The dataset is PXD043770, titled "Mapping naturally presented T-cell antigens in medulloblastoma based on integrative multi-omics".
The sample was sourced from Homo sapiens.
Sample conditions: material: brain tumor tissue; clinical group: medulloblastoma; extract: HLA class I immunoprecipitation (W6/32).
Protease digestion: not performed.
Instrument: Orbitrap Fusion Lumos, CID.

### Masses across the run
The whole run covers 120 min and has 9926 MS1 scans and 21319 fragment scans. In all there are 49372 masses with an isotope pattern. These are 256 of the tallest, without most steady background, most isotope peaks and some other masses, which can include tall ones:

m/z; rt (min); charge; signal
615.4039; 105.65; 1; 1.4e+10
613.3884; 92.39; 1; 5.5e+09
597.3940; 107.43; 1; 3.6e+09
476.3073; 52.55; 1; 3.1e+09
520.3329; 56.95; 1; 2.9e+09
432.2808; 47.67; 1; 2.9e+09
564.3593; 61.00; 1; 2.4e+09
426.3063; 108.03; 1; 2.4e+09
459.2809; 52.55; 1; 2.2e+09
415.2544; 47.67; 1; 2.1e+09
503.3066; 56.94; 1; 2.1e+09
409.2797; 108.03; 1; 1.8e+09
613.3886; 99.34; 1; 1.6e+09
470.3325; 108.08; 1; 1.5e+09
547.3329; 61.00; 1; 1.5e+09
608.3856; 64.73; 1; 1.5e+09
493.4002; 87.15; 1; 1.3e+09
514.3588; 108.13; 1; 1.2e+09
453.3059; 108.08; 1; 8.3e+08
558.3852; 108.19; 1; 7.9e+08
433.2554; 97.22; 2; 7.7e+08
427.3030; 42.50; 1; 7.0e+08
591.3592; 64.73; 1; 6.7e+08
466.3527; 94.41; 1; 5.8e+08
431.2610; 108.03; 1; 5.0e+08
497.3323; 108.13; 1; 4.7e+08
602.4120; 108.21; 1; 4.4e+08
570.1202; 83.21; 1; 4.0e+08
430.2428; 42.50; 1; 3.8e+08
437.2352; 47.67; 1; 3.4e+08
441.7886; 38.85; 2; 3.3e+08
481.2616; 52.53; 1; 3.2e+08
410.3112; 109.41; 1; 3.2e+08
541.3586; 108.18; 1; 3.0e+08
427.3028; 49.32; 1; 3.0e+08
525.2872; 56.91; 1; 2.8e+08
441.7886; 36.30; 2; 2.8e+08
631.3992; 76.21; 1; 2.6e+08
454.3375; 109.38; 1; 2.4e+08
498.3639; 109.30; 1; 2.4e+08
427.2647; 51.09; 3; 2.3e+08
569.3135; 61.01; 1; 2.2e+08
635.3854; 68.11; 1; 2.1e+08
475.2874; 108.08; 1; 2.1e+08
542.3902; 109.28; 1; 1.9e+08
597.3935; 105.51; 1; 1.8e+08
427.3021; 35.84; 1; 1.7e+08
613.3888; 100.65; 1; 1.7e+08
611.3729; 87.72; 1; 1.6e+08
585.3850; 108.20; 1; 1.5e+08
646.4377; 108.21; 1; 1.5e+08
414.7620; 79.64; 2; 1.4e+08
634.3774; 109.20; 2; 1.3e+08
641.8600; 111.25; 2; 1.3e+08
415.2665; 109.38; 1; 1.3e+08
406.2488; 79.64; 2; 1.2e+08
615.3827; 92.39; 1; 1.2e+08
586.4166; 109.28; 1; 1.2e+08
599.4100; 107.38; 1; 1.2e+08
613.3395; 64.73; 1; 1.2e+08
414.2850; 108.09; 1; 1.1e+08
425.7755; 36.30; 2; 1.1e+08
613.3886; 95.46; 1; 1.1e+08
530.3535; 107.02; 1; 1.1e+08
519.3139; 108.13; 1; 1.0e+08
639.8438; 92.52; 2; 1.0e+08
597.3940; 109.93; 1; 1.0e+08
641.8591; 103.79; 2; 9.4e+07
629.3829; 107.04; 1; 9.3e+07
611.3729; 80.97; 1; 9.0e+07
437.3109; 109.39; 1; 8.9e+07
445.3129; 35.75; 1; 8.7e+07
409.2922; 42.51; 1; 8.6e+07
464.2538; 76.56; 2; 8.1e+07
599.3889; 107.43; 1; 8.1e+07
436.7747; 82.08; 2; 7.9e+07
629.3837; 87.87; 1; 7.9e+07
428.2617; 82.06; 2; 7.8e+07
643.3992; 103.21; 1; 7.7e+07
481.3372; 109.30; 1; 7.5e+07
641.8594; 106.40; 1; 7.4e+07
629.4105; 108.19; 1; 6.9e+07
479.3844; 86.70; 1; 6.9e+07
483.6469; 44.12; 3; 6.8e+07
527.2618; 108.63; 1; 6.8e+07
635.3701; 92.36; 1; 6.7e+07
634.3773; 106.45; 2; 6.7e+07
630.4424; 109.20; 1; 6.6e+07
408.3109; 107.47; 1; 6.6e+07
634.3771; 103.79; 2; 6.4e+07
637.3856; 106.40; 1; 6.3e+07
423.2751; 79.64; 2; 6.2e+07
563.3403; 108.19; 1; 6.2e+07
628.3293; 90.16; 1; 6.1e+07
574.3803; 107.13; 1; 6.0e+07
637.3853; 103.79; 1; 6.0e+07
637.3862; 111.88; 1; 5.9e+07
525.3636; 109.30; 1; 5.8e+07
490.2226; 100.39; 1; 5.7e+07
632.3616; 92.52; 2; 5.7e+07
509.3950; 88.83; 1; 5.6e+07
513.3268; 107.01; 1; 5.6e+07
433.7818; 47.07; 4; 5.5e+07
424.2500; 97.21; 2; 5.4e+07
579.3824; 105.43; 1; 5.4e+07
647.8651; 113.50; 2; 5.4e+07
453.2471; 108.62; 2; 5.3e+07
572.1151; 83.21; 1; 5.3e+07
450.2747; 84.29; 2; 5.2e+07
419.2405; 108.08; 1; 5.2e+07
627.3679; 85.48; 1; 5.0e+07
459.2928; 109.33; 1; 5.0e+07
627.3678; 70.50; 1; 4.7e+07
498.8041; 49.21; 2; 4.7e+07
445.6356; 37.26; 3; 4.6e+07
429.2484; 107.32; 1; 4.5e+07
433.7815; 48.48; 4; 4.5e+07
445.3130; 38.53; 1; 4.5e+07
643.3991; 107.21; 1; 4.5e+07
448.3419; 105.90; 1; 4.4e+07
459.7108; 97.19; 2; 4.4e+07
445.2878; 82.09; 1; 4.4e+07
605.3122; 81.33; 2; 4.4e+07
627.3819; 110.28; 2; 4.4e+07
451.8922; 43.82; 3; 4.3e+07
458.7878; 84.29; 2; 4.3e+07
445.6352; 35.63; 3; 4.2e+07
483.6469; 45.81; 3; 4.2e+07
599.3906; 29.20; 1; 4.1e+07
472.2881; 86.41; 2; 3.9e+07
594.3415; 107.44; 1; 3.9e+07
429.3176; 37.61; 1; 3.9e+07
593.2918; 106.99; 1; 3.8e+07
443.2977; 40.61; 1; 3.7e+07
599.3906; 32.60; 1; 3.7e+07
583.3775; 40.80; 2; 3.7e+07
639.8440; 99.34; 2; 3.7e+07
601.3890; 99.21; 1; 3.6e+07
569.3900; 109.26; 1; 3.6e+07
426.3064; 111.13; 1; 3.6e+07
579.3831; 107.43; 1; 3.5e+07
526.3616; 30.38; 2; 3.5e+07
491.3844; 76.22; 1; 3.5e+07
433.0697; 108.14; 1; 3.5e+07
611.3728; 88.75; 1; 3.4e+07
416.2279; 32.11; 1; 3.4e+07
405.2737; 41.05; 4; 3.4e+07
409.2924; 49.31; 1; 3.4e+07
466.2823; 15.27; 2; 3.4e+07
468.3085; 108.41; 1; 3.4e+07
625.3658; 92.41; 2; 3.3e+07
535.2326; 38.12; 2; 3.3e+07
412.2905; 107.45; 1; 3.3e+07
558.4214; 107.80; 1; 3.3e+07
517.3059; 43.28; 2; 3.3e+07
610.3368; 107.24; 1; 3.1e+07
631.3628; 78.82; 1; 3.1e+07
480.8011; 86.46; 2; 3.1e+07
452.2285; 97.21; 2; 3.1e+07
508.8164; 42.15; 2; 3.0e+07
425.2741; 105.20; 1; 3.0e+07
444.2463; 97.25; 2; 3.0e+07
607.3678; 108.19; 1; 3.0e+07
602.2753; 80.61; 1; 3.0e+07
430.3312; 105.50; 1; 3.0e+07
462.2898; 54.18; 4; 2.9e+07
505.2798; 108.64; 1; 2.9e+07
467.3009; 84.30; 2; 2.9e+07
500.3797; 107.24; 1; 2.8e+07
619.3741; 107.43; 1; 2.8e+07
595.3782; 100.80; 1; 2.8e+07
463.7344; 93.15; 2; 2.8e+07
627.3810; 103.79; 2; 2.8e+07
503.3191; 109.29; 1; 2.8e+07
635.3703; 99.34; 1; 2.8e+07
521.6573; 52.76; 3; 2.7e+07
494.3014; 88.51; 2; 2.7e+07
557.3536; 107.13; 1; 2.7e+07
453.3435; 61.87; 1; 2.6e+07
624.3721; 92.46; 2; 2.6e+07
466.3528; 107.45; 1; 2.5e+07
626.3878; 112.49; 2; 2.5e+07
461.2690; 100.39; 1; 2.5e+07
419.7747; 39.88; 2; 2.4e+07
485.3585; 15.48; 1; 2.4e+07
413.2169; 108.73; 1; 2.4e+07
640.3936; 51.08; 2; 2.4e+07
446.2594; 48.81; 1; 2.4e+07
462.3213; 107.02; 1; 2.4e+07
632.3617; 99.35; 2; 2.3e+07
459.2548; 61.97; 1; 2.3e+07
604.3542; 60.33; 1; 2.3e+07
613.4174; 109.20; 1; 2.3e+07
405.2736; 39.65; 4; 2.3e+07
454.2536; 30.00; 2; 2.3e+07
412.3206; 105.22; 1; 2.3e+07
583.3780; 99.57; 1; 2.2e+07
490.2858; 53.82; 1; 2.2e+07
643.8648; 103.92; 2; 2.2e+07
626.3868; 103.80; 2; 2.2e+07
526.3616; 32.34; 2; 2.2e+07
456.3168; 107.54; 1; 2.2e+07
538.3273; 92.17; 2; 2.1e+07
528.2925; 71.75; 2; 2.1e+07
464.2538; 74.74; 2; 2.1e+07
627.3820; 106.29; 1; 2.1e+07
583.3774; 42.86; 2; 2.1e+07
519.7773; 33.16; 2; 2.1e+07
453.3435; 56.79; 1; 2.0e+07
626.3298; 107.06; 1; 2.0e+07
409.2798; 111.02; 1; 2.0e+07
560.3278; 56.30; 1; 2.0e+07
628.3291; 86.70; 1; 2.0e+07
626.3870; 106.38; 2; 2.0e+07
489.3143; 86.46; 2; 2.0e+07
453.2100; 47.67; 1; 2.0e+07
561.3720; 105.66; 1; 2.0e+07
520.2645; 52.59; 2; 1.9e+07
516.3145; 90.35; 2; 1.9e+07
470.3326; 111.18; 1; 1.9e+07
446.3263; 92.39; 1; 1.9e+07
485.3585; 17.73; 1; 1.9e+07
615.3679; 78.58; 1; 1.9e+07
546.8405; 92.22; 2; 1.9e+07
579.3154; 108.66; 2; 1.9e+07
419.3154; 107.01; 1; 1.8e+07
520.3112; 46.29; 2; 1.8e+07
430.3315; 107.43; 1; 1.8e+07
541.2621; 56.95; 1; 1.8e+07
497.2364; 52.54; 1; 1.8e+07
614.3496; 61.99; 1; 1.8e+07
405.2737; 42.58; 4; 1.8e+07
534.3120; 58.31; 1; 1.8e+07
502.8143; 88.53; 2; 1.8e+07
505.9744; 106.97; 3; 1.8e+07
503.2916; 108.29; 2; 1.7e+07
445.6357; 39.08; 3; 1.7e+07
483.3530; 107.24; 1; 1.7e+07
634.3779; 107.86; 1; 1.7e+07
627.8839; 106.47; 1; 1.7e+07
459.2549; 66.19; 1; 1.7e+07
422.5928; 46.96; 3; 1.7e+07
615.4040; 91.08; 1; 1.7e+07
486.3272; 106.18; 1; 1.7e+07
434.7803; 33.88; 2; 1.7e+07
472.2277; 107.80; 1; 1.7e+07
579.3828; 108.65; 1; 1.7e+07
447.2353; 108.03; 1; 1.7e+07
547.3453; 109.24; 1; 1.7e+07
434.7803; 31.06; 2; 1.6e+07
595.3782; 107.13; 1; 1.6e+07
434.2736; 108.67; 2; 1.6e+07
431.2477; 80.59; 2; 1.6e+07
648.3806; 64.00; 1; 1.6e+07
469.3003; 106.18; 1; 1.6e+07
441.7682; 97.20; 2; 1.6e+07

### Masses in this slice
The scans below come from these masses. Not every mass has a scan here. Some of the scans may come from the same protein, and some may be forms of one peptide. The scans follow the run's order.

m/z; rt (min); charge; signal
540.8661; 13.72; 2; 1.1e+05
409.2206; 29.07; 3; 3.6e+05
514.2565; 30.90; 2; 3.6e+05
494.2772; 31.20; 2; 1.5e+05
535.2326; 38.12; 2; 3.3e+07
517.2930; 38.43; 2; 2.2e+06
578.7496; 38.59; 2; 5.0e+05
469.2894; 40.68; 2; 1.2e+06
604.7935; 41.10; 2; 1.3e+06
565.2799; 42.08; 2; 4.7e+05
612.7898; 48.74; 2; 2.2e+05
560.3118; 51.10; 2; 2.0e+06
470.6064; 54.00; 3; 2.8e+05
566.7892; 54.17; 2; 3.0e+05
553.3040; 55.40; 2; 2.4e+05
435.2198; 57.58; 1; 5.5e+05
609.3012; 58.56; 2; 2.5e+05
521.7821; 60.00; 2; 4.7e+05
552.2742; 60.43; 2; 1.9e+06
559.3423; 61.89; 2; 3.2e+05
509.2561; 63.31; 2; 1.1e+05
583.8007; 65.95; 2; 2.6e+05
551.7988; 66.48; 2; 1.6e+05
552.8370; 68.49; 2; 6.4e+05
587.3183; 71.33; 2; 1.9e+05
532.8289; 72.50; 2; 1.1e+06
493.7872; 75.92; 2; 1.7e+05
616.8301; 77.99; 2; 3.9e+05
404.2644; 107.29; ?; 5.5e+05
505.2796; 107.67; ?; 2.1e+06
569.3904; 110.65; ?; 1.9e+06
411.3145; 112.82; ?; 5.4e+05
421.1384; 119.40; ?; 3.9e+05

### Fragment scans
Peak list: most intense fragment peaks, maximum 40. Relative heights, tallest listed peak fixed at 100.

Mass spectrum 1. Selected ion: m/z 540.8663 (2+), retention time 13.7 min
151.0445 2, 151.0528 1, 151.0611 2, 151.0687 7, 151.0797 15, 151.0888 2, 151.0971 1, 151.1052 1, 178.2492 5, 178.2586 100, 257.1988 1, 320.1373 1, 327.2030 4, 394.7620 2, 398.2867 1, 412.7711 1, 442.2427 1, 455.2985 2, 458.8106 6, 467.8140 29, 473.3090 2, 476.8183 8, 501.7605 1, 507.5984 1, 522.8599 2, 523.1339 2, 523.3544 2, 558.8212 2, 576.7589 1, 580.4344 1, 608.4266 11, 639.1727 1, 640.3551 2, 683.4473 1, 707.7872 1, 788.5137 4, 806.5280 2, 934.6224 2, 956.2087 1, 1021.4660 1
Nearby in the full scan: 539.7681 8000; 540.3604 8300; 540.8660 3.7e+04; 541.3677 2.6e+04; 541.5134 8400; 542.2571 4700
Interpreted peaks: {"473.3090": "y4", "683.4473": "y6 +PL", "398.2867": "b3 +RIK", "608.4266": "b5 +PL", "806.5280": "b7 +PT", "934.6224": "b8 +K", "467.8140": "b8²⁺", "257.1988": "y2-H2O", "455.2985": "y4-H2O", "788.5137": "b7-H2O", "394.7620": "b7-H2O²⁺", "458.8106": "b8-H2O²⁺", "580.4344": "a5", "327.2030": "int. PTK"}
Possible sequences:
  RIKPLPTKK (99%)

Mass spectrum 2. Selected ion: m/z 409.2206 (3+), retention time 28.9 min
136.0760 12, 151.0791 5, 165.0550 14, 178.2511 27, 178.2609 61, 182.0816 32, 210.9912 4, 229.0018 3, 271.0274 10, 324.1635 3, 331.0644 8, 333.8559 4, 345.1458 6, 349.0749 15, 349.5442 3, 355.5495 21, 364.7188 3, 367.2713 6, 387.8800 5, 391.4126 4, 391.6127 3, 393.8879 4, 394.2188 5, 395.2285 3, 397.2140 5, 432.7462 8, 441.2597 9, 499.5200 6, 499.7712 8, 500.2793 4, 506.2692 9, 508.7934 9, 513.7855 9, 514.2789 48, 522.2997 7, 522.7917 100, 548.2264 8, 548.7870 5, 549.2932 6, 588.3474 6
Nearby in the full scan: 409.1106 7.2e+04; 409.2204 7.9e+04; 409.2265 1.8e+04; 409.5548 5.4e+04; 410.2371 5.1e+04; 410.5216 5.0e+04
Interpreted peaks: no assignments
Possible sequences: none found

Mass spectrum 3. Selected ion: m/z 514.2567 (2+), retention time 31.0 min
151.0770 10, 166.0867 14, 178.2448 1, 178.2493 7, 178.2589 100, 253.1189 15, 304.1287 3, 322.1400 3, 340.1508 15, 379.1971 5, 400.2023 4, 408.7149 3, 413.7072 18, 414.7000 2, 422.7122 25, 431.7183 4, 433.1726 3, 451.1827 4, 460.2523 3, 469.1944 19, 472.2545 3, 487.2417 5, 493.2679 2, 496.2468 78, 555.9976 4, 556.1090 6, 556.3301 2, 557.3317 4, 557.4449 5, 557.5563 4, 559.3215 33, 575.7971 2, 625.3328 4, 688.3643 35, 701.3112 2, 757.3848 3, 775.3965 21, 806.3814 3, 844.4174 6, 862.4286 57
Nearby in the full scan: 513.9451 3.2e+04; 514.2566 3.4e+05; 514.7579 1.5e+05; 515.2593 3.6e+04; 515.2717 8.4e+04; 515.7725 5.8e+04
Interpreted peaks: {"166.0867": "y1 +F", "253.1189": "y2 +S", "340.1508": "y3 +S", "469.1944": "y4 +E", "460.2523": "b4", "559.3215": "b5 +V", "688.3643": "b6 +E", "775.3965": "b7 +S", "862.4286": "b8 +S", "431.7183": "b8²⁺", "322.1400": "y3-H2O", "451.1827": "y4-H2O", "757.3848": "b7-H2O", "379.1971": "b7-H2O²⁺", "844.4174": "b8-H2O", "422.7122": "b8-H2O²⁺"}
Possible sequences:
  RTTTVESSF (99%)

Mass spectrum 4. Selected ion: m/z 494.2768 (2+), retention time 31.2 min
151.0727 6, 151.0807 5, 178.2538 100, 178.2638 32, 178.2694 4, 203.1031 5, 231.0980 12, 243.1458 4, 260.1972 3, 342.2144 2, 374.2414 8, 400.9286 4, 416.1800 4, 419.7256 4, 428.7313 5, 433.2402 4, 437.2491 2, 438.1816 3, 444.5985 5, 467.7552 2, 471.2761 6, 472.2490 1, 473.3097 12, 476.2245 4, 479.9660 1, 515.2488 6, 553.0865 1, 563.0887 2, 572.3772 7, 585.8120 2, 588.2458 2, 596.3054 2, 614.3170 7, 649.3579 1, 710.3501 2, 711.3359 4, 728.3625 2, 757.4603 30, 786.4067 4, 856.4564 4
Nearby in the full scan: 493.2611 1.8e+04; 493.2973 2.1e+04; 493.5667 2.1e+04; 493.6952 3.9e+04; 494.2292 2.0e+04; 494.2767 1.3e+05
Interpreted peaks: {"260.1972": "y2 +KL", "374.2414": "y3 +N", "473.3097": "y4 +V", "572.3772": "y5 +V", "757.4603": "y7 +GQ", "231.0980": "b2 +TE", "416.1800": "b4 +GQ", "515.2488": "b5 +V", "614.3170": "b6 +V", "728.3625": "b7 +N", "856.4564": "b8 +K", "428.7313": "b8²⁺", "596.3054": "b6-H2O", "710.3501": "b7-H2O", "711.3359": "b7-NH3", "419.7256": "b8-H2O²⁺", "203.1031": "a2", "342.2144": "int. VNK"}
Possible sequences:
  TEGQVVNKL (99%)

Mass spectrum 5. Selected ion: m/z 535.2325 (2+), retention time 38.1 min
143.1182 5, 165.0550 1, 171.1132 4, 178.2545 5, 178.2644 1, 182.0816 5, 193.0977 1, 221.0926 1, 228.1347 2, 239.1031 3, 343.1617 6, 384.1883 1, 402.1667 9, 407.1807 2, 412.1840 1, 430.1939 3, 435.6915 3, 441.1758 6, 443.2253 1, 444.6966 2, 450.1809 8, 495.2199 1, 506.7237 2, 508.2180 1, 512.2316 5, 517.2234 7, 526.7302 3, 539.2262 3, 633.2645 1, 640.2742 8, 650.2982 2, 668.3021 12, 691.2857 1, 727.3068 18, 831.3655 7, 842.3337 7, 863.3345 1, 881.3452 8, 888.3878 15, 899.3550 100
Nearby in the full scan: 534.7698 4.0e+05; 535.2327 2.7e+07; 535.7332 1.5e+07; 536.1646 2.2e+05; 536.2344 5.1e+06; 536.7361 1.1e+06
Interpreted peaks: {"182.0816": "y1 +Y", "239.1031": "y2 +G", "402.1667": "y3 +Y", "539.2262": "y4 +H", "640.2742": "y5 +T", "727.3068": "y6 +S", "842.3337": "y7 +D", "899.3550": "y8 +G", "450.1809": "y8²⁺", "506.7237": "y9²⁺ +I", "171.1132": "b2 +GI", "228.1347": "b3 +G", "343.1617": "b4 +D", "430.1939": "b5 +S", "668.3021": "b7 +TH", "831.3655": "b8 +Y", "888.3878": "b9 +G", "444.6966": "b9²⁺", "221.0926": "y2-H2O", "881.3452": "y8-H2O", "441.1758": "y8-H2O²⁺", "412.1840": "b5-H2O", "407.1807": "b8-H2O²⁺", "435.6915": "b9-H2O²⁺", "143.1182": "a2"}
Possible sequences:
  GIGDSTHYGY (99%)

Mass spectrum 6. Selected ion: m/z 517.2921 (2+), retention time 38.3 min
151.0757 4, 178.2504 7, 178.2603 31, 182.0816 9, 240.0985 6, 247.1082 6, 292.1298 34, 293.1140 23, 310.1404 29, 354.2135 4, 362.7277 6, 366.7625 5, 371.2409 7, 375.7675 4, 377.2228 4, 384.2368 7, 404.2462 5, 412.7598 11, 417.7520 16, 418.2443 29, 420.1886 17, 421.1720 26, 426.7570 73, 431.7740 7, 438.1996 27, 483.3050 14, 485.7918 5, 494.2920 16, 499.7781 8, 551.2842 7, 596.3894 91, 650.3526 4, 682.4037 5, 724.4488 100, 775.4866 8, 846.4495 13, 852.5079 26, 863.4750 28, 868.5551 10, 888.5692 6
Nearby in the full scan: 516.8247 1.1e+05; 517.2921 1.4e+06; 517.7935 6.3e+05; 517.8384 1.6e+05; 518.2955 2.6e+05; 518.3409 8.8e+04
Interpreted peaks: {"182.0816": "y1 +Y", "310.1404": "y2 +Q", "438.1996": "y3 +Q", "551.2842": "y4 +L", "650.3526": "y5 +V", "863.4750": "y7 +GR", "384.2368": "b4", "483.3050": "b5 +V", "596.3894": "b6 +L", "724.4488": "b7 +Q", "362.7277": "b7²⁺", "852.5079": "b8 +Q", "426.7570": "b8²⁺", "292.1298": "y2-H2O", "293.1140": "y2-NH3", "420.1886": "y3-H2O", "421.1720": "y3-NH3", "846.4495": "y7-NH3", "354.2135": "b7-NH3²⁺", "417.7520": "b8-H2O²⁺", "418.2443": "b8-NH3²⁺"}
Possible sequences:
  AVGRVLQQY (99%)

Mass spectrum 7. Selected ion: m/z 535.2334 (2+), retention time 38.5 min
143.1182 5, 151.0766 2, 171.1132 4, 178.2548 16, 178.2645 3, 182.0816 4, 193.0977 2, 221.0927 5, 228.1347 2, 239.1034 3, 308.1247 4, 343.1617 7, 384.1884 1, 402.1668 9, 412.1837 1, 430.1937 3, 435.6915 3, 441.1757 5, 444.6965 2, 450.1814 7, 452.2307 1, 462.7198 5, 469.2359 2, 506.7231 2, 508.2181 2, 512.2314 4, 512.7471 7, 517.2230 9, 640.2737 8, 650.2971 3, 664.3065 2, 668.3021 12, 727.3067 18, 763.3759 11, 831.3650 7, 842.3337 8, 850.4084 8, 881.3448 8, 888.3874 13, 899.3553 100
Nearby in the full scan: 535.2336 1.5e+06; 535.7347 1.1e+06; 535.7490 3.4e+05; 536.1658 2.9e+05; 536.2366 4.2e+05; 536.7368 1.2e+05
The same precursor as scan 5 and at about the same time. Recurring here: scan 5's y2, y3, y5, y6, y7, y8, y8²⁺ and y9²⁺.
Interpreted peaks: {"182.0816": "y1 +Y", "239.1034": "y2 +G", "402.1668": "y3 +Y", "640.2737": "y5 +TH", "727.3067": "y6 +S", "842.3337": "y7 +D", "899.3553": "y8 +G", "450.1814": "y8²⁺", "506.7231": "y9²⁺ +I", "171.1132": "b2 +GI", "228.1347": "b3 +G", "343.1617": "b4 +D", "430.1937": "b5 +S", "668.3021": "b7 +TH", "831.3650": "b8 +Y", "888.3874": "b9 +G", "444.6965": "b9²⁺", "221.0927": "y2-H2O", "881.3448": "y8-H2O", "441.1757": "y8-H2O²⁺", "412.1837": "b5-H2O", "650.2971": "b7-H2O", "435.6915": "b9-H2O²⁺", "143.1182": "a2"}
Possible sequences:
  GIGDSTHYGY (99%)

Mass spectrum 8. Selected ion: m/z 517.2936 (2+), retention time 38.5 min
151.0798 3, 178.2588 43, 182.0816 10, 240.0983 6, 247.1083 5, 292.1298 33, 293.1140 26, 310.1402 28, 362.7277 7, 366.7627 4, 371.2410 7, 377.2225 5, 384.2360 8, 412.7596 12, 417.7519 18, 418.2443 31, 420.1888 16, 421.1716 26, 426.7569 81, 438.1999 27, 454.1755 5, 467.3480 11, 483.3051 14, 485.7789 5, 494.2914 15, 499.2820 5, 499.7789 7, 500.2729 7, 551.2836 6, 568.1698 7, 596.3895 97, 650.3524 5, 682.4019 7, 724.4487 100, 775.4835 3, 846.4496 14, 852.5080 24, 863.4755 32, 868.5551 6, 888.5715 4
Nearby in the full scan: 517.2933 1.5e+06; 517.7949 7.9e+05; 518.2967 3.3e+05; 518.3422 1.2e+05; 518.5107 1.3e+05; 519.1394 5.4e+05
Same precursor as scan 6 and at about the same time. The peaks in common include scan 6's b8, b8²⁺, y1, y2, y3, y4, y5 and y7.
Interpreted peaks: {"182.0816": "y1 +Y", "310.1402": "y2 +Q", "438.1999": "y3 +Q", "551.2836": "y4 +L", "650.3524": "y5 +V", "863.4755": "y7 +GR", "384.2360": "b4", "483.3051": "b5 +V", "596.3895": "b6 +L", "724.4487": "b7 +Q", "362.7277": "b7²⁺", "852.5080": "b8 +Q", "426.7569": "b8²⁺", "292.1298": "y2-H2O", "293.1140": "y2-NH3", "420.1888": "y3-H2O", "421.1716": "y3-NH3", "846.4496": "y7-NH3", "417.7519": "b8-H2O²⁺", "418.2443": "b8-NH3²⁺"}
Possible sequences:
  AVGRVLQQY (99%)

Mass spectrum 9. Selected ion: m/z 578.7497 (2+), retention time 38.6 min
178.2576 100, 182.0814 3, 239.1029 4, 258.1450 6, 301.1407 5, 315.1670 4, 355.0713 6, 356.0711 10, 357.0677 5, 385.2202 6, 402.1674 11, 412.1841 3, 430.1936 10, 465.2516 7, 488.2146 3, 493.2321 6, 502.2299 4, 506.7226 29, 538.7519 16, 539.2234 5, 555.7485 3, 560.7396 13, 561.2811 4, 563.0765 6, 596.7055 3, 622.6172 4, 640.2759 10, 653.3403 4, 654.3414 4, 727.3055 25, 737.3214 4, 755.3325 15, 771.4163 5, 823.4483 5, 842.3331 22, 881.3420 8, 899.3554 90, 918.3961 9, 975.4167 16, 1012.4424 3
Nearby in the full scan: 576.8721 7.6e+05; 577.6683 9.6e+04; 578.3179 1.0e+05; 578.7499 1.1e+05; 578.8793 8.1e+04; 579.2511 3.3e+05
Compared with scan 7, the neutral mass is about 87.03 Da heavier. Shared peaks include that scan's y1, y2, y3, y5, y6, y7, y8 and y9²⁺. Moved by the same mass: that scan's b2 to 258.1450 (b3 here), b3 to 315.1670 (b4 here), b4 to 430.1936 (b5 here), b7 to 755.3325 (b8 here), b8 to 918.3961 (b9 here).
Interpreted peaks: {"182.0814": "y1 +Y", "239.1029": "y2 +G", "402.1674": "y3 +Y", "539.2234": "y4 +H", "640.2759": "y5 +T", "727.3055": "y6 +S", "842.3331": "y7 +D", "899.3554": "y8 +G", "1012.4424": "y9 +I", "506.7226": "y9²⁺", "258.1450": "b3 +SGI", "315.1670": "b4 +G", "430.1936": "b5 +D", "755.3325": "b8 +STH", "918.3961": "b9 +Y", "975.4167": "b10 +G", "488.2146": "b10²⁺", "881.3420": "y8-H2O", "412.1841": "b5-H2O", "737.3214": "b8-H2O"}
Possible sequences:
  SGIGDSTHYGY (99%)

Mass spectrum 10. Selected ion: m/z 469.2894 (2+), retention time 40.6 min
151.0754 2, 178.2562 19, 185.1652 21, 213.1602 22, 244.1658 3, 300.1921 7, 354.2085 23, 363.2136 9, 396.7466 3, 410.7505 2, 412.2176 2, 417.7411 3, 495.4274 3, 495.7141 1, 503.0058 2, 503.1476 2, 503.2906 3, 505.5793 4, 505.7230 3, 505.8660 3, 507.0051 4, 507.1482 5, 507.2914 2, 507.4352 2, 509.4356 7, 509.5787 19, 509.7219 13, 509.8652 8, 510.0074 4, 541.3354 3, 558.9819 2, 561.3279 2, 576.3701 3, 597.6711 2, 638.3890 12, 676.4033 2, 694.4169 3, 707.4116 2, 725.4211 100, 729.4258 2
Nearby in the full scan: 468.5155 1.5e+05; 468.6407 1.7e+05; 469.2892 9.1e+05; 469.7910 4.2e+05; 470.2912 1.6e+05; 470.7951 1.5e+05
Interpreted peaks: {"244.1658": "y2 +PK", "541.3354": "y5 +PTV", "638.3890": "y6 +P", "725.4211": "y7 +S", "363.2136": "y7²⁺", "213.1602": "b2 +VI", "300.1921": "b3 +S", "694.4169": "b7", "707.4116": "y7-H2O", "354.2085": "y7-H2O²⁺", "410.7505": "y8-H2O²⁺", "676.4033": "b7-H2O", "185.1652": "a2"}
Possible sequences:
  VISPPTVPK (99%)

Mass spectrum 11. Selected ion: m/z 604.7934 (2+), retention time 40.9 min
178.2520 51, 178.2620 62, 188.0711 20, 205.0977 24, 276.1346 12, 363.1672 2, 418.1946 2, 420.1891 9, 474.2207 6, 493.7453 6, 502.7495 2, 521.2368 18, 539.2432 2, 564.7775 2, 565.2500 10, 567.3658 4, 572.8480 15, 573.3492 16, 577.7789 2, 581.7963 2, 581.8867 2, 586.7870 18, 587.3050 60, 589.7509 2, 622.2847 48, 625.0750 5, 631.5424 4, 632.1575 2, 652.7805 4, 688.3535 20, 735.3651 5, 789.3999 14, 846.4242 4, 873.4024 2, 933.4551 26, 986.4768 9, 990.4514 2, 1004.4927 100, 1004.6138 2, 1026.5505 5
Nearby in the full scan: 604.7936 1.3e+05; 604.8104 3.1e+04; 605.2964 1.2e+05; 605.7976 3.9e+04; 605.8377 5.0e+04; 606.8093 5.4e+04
Interpreted peaks: {"205.0977": "y1 +W", "276.1346": "y2 +A", "363.1672": "y3 +S", "420.1891": "y4 +G", "521.2368": "y5 +T", "622.2847": "y6 +T", "735.3651": "y7 +I", "474.2207": "b4", "587.3050": "b5 +I", "688.3535": "b6 +T", "789.3999": "b7 +T", "846.4242": "b8 +G", "933.4551": "b9 +S", "1004.4927": "b10 +A", "502.7495": "b10²⁺", "986.4768": "b10-H2O", "493.7453": "b10-H2O²⁺"}
Possible sequences:
  KSEEITTGSAW (99%)

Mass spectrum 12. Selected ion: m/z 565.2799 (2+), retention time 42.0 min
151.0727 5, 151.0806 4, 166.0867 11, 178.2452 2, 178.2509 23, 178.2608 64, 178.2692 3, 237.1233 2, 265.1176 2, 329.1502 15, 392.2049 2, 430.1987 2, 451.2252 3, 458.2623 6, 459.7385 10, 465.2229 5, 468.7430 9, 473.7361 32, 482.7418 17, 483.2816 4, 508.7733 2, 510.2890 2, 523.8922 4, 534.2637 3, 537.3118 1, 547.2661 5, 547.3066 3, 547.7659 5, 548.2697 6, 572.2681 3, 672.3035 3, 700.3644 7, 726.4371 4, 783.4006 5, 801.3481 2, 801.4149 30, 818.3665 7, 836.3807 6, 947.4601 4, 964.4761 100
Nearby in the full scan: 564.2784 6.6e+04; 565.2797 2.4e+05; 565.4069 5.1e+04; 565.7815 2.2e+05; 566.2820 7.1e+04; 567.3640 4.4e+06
Interpreted peaks: {"166.0867": "y1 +F", "329.1502": "y2 +Y", "430.1987": "y3 +T", "672.3035": "y5 +NQ", "801.3481": "y6 +E", "458.2623": "b4", "700.3644": "b6 +NQ", "801.4149": "b7 +T", "964.4761": "b8 +Y", "482.7418": "b8²⁺", "783.4006": "b7-H2O", "392.2049": "b7-H2O²⁺", "473.7361": "b8-H2O²⁺", "237.1233": "int. TY-CO", "265.1176": "int. TY"}
Possible sequences:
  KSLENQTYF (99%)

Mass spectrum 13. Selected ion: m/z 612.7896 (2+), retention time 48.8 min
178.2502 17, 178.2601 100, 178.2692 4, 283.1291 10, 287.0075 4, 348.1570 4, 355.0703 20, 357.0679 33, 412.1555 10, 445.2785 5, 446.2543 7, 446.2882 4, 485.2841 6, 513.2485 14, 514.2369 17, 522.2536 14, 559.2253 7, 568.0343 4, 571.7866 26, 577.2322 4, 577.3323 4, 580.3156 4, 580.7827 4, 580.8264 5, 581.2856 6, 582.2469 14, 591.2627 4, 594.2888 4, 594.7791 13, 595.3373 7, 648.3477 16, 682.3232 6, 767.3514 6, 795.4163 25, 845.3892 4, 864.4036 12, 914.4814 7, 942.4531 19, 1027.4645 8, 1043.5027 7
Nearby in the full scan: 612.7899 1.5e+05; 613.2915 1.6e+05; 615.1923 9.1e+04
Interpreted peaks: {"283.1291": "y2 +TY", "577.2322": "y4 +FM(+15.99)", "485.2841": "b5", "648.3477": "b6 +Y", "795.4163": "b7 +F", "942.4531": "b8 +M(+15.99)", "1043.5027": "b9 +T", "522.2536": "b9²⁺", "412.1555": "y3-H2O", "559.2253": "y4-H2O", "513.2485": "b9-H2O²⁺"}
Possible sequences:
  RVGATYFM(+15.99)TY (99%)

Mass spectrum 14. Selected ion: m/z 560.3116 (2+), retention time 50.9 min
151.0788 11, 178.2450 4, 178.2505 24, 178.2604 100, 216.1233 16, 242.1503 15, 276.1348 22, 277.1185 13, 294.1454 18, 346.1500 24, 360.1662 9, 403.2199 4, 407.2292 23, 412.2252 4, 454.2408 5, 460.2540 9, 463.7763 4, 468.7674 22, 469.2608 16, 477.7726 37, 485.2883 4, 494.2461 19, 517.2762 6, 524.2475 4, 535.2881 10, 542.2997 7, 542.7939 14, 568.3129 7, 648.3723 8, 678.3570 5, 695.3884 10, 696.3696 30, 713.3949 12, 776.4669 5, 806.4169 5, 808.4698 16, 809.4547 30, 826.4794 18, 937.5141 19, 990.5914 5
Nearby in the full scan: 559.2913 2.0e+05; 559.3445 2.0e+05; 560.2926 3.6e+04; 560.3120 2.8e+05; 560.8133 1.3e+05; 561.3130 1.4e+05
Interpreted peaks: {"294.1454": "y2 +QF", "407.2292": "y3 +I", "535.2881": "y4 +Q", "648.3723": "y5 +L", "776.4669": "y6 +K", "713.3949": "b6", "826.4794": "b7 +I", "477.7726": "b8²⁺ +Q", "276.1348": "y2-H2O", "277.1185": "y2-NH3", "517.2762": "y4-H2O", "454.2408": "b4-H2O", "568.3129": "b5-NH3", "695.3884": "b6-H2O", "696.3696": "b6-NH3", "808.4698": "b7-H2O", "809.4547": "b7-NH3", "937.5141": "b8-NH3", "468.7674": "b8-H2O²⁺", "469.2608": "b8-NH3²⁺", "242.1503": "int. LQ"}
Possible sequences:
  QSQKLQIQF (99%)

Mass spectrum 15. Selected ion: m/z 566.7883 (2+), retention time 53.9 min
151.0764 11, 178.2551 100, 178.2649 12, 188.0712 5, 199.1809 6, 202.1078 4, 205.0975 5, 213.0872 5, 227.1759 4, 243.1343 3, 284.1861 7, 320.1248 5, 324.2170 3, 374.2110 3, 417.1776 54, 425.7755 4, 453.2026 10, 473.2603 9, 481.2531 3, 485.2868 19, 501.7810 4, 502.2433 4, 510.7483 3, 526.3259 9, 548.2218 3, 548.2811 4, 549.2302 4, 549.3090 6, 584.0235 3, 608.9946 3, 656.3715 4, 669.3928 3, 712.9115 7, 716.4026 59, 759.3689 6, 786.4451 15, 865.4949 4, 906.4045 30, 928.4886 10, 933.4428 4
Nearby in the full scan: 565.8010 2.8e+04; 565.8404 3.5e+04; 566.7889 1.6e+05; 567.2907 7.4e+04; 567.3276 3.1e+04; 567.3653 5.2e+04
Interpreted peaks: {"205.0975": "y1 +W", "320.1248": "y2 +D", "417.1776": "y3 +P", "759.3689": "y6 +KDV", "906.4045": "y7 +M(+15.99)", "227.1759": "b2 +II", "374.2110": "b3 +M(+15.99)", "716.4026": "b6 +KDV", "928.4886": "b8 +PD", "199.1809": "a2", "213.0872": "int. PD"}
Possible sequences:
  IIM(+15.99)KDVPDW (99%)

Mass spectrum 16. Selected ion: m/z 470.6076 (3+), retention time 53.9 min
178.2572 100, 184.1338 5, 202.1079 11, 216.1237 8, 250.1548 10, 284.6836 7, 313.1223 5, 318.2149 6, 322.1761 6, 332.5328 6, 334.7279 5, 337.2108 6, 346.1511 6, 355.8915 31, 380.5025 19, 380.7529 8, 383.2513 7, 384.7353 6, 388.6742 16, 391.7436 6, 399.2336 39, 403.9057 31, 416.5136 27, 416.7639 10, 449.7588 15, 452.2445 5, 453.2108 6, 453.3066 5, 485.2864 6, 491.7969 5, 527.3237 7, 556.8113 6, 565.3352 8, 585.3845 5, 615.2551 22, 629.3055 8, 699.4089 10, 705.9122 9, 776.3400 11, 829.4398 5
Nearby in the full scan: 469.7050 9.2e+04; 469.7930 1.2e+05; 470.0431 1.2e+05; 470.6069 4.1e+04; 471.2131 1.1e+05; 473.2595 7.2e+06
Interpreted peaks: no assignments
Possible sequences: unidentified

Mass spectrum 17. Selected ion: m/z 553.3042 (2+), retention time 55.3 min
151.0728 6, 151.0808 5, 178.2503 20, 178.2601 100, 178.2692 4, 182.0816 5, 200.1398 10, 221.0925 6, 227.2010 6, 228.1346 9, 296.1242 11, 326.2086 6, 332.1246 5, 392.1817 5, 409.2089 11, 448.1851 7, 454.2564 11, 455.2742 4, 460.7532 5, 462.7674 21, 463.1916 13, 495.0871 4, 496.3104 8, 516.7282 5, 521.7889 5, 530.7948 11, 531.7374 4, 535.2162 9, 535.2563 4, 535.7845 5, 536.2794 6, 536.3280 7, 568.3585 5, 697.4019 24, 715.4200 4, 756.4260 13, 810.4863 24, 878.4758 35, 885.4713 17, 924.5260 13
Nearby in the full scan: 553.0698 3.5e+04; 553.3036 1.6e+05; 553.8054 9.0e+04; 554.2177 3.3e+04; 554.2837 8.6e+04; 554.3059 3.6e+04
Interpreted peaks: {"182.0816": "y1 +Y", "296.1242": "y2 +N", "409.2089": "y3 +L", "878.4758": "y7", "228.1346": "b2 +NI", "455.2742": "b4 +AR", "568.3585": "b5 +L", "697.4019": "b6 +E", "810.4863": "b7 +L", "924.5260": "b8 +N", "462.7674": "b8²⁺", "392.1817": "y3-NH3", "454.2564": "b8-NH3²⁺", "200.1398": "a2"}
Possible sequences:
  NIARLELNY (99%)

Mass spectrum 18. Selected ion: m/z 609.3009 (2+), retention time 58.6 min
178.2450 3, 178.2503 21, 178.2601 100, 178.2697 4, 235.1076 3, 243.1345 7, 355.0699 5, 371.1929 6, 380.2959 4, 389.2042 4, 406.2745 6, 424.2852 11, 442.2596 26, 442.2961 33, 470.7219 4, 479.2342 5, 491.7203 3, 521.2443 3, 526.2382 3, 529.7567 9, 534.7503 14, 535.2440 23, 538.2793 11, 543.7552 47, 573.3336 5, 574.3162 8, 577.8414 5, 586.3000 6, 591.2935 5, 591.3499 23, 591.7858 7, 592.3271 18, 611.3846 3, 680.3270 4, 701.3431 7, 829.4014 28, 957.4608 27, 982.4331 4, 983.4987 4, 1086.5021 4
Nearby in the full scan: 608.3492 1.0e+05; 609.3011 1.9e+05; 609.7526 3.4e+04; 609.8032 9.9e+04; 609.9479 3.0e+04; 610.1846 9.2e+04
Interpreted peaks: {"389.2042": "y3 +QEL", "680.3270": "y5 +YQ", "983.4987": "y7 +FR", "235.1076": "b2 +FS", "538.2793": "b4 +FR", "701.3431": "b5 +Y", "829.4014": "b6 +Q", "957.4608": "b7 +Q", "479.2342": "b7²⁺", "1086.5021": "b8 +E", "543.7552": "b8²⁺", "243.1345": "y2-H2O", "371.1929": "y3-H2O", "470.7219": "b7-NH3²⁺", "534.7503": "b8-H2O²⁺", "535.2440": "b8-NH3²⁺"}
Possible sequences:
  FSFRYQQEL (99%)

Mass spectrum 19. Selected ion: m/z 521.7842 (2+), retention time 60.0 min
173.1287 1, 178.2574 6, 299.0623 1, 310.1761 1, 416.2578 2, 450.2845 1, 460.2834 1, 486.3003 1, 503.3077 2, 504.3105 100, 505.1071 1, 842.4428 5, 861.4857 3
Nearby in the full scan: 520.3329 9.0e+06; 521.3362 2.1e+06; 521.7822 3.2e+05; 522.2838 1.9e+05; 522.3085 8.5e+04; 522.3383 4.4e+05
Interpreted peaks: {"310.1761": "y2 +KY", "842.4428": "y8", "861.4857": "b9", "173.1287": "a2"}
Possible sequences:
  SIGSALGFKY (90%)

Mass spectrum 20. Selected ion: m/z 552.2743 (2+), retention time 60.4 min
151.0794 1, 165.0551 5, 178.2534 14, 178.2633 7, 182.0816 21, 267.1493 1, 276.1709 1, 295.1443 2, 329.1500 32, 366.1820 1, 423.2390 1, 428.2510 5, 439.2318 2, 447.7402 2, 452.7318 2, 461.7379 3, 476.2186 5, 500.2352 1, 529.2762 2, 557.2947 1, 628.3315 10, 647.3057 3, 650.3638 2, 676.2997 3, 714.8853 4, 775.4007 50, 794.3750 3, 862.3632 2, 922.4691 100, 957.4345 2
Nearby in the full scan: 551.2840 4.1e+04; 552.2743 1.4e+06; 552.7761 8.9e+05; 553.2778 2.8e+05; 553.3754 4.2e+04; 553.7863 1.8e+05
Interpreted peaks: {"182.0816": "y1 +Y", "329.1500": "y2 +F", "476.2186": "y3 +F", "676.2997": "y5 +EA", "862.3632": "y7 +GE", "428.2510": "b4", "557.2947": "b5 +E", "628.3315": "b6 +A", "775.4007": "b7 +F", "922.4691": "b8 +F", "461.7379": "b8²⁺", "957.4345": "y8-H2O", "452.7318": "b8-H2O²⁺", "267.1493": "int. FF-CO", "295.1443": "int. FF", "366.1820": "int. AFF"}
Possible sequences:
  KLGEEAFFY (99%)

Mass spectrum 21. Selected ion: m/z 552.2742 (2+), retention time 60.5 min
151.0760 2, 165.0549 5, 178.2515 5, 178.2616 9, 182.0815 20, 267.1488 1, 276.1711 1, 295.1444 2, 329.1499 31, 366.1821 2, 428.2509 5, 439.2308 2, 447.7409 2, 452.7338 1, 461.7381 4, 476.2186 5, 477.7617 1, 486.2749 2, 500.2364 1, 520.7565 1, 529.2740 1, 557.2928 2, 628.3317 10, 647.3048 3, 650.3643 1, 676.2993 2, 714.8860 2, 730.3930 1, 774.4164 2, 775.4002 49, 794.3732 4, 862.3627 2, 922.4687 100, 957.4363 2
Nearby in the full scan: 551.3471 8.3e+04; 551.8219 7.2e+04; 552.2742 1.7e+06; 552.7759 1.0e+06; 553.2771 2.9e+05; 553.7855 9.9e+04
The same precursor as scan 20 and at about the same time. Shared peaks include that scan's b7, b8, b8²⁺, y1, y2, y3, y5 and y7.
Interpreted peaks: {"182.0815": "y1 +Y", "329.1499": "y2 +F", "476.2186": "y3 +F", "676.2993": "y5 +EA", "862.3627": "y7 +GE", "428.2509": "b4", "557.2928": "b5 +E", "628.3317": "b6 +A", "775.4002": "b7 +F", "922.4687": "b8 +F", "461.7381": "b8²⁺", "957.4363": "y8-H2O", "452.7338": "b8-H2O²⁺", "267.1488": "int. FF-CO", "295.1444": "int. FF", "366.1821": "int. AFF"}
Possible sequences:
  KLGEEAFFY (99%)

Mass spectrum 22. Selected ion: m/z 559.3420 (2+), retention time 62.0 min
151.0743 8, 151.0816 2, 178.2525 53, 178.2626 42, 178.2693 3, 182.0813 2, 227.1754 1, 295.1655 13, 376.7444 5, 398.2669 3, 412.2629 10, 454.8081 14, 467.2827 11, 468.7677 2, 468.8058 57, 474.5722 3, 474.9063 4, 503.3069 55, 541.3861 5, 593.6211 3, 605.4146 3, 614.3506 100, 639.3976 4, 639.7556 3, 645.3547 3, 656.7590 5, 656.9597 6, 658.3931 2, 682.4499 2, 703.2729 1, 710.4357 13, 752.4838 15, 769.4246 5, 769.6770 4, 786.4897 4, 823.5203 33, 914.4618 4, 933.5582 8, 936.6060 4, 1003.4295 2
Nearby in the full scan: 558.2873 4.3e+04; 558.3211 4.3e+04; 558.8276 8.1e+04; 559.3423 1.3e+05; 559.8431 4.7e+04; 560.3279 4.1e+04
Interpreted peaks: {"182.0813": "y1 +Y", "295.1655": "y2 +L", "658.3931": "y5 +HIL", "786.4897": "y6 +K", "933.5582": "y7 +F", "467.2827": "y7²⁺", "710.4357": "b6", "823.5203": "b7 +L", "412.2629": "b7²⁺", "936.6060": "b8 +L", "468.8058": "b8²⁺"}
Possible sequences:
  ALFKHILLY (99%)

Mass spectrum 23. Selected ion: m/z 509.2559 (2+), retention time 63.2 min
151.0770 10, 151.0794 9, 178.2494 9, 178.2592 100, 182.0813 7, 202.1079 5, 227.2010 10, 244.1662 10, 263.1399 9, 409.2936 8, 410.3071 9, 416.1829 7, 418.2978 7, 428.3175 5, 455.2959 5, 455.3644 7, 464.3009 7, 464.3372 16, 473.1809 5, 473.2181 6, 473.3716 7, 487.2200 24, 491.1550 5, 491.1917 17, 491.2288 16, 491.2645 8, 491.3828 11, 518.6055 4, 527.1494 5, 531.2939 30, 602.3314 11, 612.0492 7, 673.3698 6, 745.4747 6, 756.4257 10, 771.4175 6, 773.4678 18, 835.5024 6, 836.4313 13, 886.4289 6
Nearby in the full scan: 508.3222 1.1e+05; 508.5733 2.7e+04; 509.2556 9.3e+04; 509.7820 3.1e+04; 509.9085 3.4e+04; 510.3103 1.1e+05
Interpreted peaks: {"182.0813": "y1 +Y", "416.1829": "y3 +AY", "487.2200": "y4 +A", "531.2939": "b6", "602.3314": "b7 +A", "673.3698": "b8 +A", "836.4313": "b9 +Y"}
Possible sequences:
  FAAVAAAAYY (90%)

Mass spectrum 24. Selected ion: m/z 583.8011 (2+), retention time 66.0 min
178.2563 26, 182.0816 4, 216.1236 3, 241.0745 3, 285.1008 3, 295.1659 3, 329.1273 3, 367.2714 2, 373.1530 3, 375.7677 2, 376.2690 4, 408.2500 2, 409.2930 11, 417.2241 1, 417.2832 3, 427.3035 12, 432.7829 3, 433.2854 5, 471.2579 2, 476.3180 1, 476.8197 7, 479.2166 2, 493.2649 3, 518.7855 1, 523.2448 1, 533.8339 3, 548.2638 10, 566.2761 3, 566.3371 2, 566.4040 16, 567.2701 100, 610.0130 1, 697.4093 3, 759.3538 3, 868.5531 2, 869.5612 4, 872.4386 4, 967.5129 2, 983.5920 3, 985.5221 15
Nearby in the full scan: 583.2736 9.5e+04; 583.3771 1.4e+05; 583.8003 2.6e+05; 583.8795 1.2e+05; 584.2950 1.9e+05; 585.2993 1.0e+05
Interpreted peaks: {"182.0816": "y1 +Y", "295.1659": "y2 +L", "408.2500": "y3 +I", "759.3538": "b7", "872.4386": "b8 +I", "985.5221": "b9 +L", "967.5129": "b9-H2O"}
Possible sequences:
  AVVM(+15.99)PMNILY (75%)
  AVASEDSVLLY (10%)
More than one peptide fits the precursor and some of the fragments.

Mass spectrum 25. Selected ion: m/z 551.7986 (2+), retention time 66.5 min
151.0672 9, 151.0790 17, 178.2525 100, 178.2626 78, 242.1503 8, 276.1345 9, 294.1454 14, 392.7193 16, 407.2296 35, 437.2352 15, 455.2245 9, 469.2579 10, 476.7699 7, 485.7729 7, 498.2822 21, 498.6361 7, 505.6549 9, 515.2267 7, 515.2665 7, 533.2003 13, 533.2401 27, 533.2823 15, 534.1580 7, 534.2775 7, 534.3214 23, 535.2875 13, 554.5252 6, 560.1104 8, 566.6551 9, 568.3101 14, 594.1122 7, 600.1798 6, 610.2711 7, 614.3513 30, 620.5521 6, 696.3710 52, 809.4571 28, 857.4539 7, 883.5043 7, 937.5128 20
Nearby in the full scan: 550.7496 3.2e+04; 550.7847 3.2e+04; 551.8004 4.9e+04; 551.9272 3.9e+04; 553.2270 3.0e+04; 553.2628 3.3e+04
Relative to scan 14, this peptide measures about 17.03 Da lighter. Recurring here: that scan's y2, y3 and y4. Moved by the same mass, divided by the ion's charge: scan 14's b6 to 696.3710, b7 to 809.4571, b8²⁺ to 469.2579.
Interpreted peaks: {"294.1454": "y2 +QF", "407.2296": "y3 +I", "535.2875": "y4 +Q", "455.2245": "b4", "568.3101": "b5 +L", "696.3710": "b6 +Q", "809.4571": "b7 +I", "937.5128": "b8 +Q", "469.2579": "b8²⁺", "276.1345": "y2-H2O"}
Possible sequences:
  (-17.03)-QSQKLQIQF (99%)

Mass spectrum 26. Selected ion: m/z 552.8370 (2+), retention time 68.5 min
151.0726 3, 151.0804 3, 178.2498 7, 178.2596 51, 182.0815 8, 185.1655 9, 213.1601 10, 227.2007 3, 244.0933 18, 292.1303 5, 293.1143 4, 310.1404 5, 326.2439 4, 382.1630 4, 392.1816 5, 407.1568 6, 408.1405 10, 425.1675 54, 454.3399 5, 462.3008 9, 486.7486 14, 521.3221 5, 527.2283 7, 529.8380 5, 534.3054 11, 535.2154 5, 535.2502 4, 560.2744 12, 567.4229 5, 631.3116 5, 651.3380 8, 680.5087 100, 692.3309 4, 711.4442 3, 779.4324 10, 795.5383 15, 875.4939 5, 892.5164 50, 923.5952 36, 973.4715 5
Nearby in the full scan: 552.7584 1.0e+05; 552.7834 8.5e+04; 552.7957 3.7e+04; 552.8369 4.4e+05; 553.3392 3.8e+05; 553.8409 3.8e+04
Interpreted peaks: {"182.0815": "y1 +Y", "310.1404": "y2 +Q", "425.1675": "y3 +D", "651.3380": "y5 +IL", "779.4324": "y6 +K", "892.5164": "y7 +L", "213.1601": "b2 +VL", "326.2439": "b3 +L", "454.3399": "b4 +K", "567.4229": "b5 +I", "680.5087": "b6 +L", "795.5383": "b7 +D", "923.5952": "b8 +Q", "462.3008": "b8²⁺", "292.1303": "y2-H2O", "293.1143": "y2-NH3", "407.1568": "y3-H2O", "408.1405": "y3-NH3", "875.4939": "y7-NH3", "185.1655": "a2", "244.0933": "int. DQ"}
Possible sequences:
  VLLKILDQY (99%)

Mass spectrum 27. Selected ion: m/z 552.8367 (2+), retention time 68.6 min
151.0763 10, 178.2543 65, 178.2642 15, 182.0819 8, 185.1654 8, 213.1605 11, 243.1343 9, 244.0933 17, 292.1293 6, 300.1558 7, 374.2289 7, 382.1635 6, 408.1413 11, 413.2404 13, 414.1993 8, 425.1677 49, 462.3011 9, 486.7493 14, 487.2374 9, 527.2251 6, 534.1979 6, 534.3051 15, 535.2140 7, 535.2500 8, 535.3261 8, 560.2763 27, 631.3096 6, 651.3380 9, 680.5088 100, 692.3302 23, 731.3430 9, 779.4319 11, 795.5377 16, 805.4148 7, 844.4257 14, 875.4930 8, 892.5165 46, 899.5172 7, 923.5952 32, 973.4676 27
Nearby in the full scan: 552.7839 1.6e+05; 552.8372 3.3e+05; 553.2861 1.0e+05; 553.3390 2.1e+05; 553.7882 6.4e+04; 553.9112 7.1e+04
Same precursor as scan 26 and at about the same time. Recurring here: scan 26's b7, b8, b8²⁺, y1, y3, y5, y6 and y7.
Interpreted peaks: {"182.0819": "y1 +Y", "425.1677": "y3 +DQ", "651.3380": "y5 +IL", "779.4319": "y6 +K", "892.5165": "y7 +L", "213.1605": "b2 +VL", "680.5088": "b6", "795.5377": "b7 +D", "923.5952": "b8 +Q", "462.3011": "b8²⁺", "292.1293": "y2-H2O", "408.1413": "y3-NH3", "875.4930": "y7-NH3", "185.1654": "a2", "244.0933": "int. DQ"}
Possible sequences:
  VLLKILDQY (99%)
Likely co-fragmented peptide: GEIIM(+15.99)GNIEL (2+, m/z 552.78): b3 300.1558, y3 374.2289, b4 413.2404, b5 560.2763, y6 692.3302, b7 731.3430, y7 805.4148, b8 844.4257, b9 973.4676

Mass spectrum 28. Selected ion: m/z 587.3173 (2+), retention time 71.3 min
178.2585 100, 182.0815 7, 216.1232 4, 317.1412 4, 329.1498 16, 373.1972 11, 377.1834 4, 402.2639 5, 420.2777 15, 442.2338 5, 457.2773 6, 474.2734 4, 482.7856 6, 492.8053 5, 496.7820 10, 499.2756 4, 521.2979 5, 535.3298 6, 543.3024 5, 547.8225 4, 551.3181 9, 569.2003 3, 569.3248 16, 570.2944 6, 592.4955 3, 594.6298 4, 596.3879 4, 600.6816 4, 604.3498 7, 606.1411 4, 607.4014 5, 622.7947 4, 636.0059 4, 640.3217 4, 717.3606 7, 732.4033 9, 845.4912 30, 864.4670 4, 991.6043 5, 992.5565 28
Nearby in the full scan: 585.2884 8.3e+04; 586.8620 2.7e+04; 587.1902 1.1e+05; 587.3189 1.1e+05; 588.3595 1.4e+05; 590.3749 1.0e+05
Interpreted peaks: {"182.0815": "y1 +Y", "329.1498": "y2 +F", "442.2338": "y3 +I", "570.2944": "y4 +Q", "717.3606": "y5 +F", "457.2773": "b4", "604.3498": "b5 +F", "732.4033": "b6 +Q", "845.4912": "b7 +I", "992.5565": "b8 +F", "496.7820": "b8²⁺"}
Possible sequences:
  KSQIFQIFY (99%)

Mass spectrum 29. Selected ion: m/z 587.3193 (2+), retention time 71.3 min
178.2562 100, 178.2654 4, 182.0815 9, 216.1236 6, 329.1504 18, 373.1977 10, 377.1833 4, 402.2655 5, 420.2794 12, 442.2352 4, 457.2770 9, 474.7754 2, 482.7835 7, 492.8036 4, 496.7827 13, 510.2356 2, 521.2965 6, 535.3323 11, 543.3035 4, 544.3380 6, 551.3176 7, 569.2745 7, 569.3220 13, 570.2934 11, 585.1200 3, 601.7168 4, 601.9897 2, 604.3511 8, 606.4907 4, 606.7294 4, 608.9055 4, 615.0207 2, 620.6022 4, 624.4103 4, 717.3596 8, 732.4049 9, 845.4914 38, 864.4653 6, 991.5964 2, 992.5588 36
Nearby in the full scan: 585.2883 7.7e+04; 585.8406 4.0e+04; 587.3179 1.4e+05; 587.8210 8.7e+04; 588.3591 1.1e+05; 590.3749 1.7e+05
Same precursor as scan 28 and at about the same time. Recurring here: that scan's b7, b8, b8²⁺, y1, y2, y3, y4 and y5.
Interpreted peaks: {"182.0815": "y1 +Y", "329.1504": "y2 +F", "442.2352": "y3 +I", "570.2934": "y4 +Q", "717.3596": "y5 +F", "457.2770": "b4", "604.3511": "b5 +F", "732.4049": "b6 +Q", "845.4914": "b7 +I", "992.5588": "b8 +F", "496.7827": "b8²⁺"}
Possible sequences:
  KSQIFQIFY (99%)

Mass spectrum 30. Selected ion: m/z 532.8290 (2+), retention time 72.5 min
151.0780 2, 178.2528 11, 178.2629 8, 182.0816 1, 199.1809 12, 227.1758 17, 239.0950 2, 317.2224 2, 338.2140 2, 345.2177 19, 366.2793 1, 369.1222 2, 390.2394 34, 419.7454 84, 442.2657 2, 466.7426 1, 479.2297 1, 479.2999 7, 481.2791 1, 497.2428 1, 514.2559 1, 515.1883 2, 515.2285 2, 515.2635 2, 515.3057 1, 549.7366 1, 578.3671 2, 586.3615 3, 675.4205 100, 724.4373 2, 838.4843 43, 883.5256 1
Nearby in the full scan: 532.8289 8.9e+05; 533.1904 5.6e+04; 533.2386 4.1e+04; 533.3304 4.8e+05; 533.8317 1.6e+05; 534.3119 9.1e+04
Interpreted peaks: {"479.2999": "y4", "578.3671": "y5 +V", "675.4205": "y6 +P", "338.2140": "y6²⁺", "838.4843": "y7 +Y", "419.7454": "y7²⁺", "227.1758": "b2 +LL", "390.2394": "b3 +Y", "586.3615": "b5 +PV", "199.1809": "a2"}
Possible sequences:
  LLYPVPLIH (99%)

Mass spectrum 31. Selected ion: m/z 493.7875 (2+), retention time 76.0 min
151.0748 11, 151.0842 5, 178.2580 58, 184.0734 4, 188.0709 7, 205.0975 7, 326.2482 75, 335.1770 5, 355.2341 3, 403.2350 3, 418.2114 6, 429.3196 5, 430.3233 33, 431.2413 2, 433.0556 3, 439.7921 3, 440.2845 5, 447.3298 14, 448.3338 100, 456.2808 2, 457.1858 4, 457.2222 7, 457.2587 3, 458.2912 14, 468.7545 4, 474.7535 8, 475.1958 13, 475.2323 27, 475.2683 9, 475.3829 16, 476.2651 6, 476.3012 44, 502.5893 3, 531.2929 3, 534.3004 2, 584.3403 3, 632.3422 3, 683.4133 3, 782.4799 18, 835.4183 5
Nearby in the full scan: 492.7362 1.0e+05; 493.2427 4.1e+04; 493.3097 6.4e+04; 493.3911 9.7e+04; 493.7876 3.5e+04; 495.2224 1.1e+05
Interpreted peaks: {"205.0975": "y1 +W", "403.2350": "y3 +VV", "531.2929": "y4 +Q", "632.3422": "y5 +T", "355.2341": "b4", "456.2808": "b5 +T", "584.3403": "b6 +Q", "683.4133": "b7 +V", "782.4799": "b8 +V"}
Possible sequences:
  AAVLTQVVW (90%)

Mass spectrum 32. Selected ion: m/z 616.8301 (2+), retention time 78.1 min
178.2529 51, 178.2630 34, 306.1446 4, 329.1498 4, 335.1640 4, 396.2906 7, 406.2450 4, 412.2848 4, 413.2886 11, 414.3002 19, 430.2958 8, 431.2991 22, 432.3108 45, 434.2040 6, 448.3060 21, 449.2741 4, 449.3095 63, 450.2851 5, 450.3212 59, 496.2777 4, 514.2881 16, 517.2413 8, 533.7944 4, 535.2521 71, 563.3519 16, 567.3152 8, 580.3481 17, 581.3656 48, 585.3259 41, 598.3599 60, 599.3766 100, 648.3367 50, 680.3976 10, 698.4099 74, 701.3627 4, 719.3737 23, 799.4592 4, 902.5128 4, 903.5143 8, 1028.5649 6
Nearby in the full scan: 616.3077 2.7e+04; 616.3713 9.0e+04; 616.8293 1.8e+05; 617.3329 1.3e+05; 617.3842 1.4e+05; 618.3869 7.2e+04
Interpreted peaks: {"306.1446": "y2 +TW", "434.2040": "y3 +Q", "535.2521": "y4 +T", "648.3367": "y5 +L", "719.3737": "y6 +A", "514.2881": "b5", "585.3259": "b6 +A", "698.4099": "b7 +L", "799.4592": "b8 +T", "1028.5649": "b10 +QT", "517.2413": "y4-H2O", "701.3627": "y6-H2O", "496.2777": "b5-H2O", "567.3152": "b6-H2O", "680.3976": "b7-H2O"}
Possible sequences:
  LSEALALTQTW (99%)

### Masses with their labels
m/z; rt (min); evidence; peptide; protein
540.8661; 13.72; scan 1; RIKPLPTKK; KDM1A
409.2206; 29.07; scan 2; unassigned; -
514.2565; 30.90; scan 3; RTTTVESSF; SMTN
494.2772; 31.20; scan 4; TEGQVVNKL; SMTN
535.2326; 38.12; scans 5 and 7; GIGDSTHYGY; ATP1B2
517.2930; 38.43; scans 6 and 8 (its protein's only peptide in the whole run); AVGRVLQQY; ZNF622 (rests on one peptide)
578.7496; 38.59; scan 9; SGIGDSTHYGY; ATP1B2
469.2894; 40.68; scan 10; VISPPTVPK; POLR1B
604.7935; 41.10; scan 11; KSEEITTGSAW; PEA15
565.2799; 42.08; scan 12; KSLENQTYF; AKAP9
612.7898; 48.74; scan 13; RVGATYFM(+15.99)TY; NPC1
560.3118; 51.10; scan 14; QSQKLQIQF; AKAP9
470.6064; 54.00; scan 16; unassigned; -
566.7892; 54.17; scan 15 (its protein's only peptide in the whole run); IIM(+15.99)KDVPDW; NDUFA13 (rests on one peptide)
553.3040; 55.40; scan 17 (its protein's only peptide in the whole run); NIARLELNY; SAMM50 (rests on one peptide)
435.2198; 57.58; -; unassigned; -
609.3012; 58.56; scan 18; FSFRYQQEL; ATL3
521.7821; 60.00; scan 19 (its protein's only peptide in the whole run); SIGSALGFKY; AQP1 (rests on one peptide)
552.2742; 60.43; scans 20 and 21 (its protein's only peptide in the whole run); KLGEEAFFY; THYN1 (rests on one peptide)
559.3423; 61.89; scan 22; ALFKHILLY; DOP1B
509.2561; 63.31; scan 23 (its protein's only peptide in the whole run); FAAVAAAAYY; ZFP36L2 (rests on one peptide)
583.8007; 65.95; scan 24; AVVM(+15.99)PMNILY (uncertain); -
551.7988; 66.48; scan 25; (-17.03)-QSQKLQIQF; AKAP9
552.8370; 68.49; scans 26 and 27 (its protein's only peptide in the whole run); VLLKILDQY; IPO8 (rests on one peptide)
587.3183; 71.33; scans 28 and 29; KSQIFQIFY; NPC1
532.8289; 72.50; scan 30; LLYPVPLIH; KIF1B
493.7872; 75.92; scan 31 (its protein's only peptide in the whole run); AAVLTQVVW; SIGMAR1 (rests on one peptide)
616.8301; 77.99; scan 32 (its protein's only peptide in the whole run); LSEALALTQTW; HLA-E (rests on one peptide)
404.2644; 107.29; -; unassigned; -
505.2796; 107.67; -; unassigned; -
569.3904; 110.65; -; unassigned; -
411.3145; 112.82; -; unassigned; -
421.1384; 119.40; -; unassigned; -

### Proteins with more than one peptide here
- Scans 3 and 4: 2 peptides of Smoothelin (SMTN, P53814). These scans cover residues 257-265 and 683-691 of its 917 residues.
- Scans 5, 7 and 9: 2 peptides of Sodium/potassium-transporting ATPase subunit beta-2 (ATP1B2, P14415). These scans cover residues 161-171 of its 290 residues.
- Scans 12, 14 and 25: 2 peptides of A-kinase anchor protein 9 (AKAP9, Q99996). These scans cover residues 234-242 and 2475-2483 of its 3907 residues.
- Scans 13, 28 and 29: 2 peptides of NPC intracellular cholesterol transporter 1 (NPC1, O15118). These scans cover residues 1032-1041 and 1217-1225 of its 1278 residues.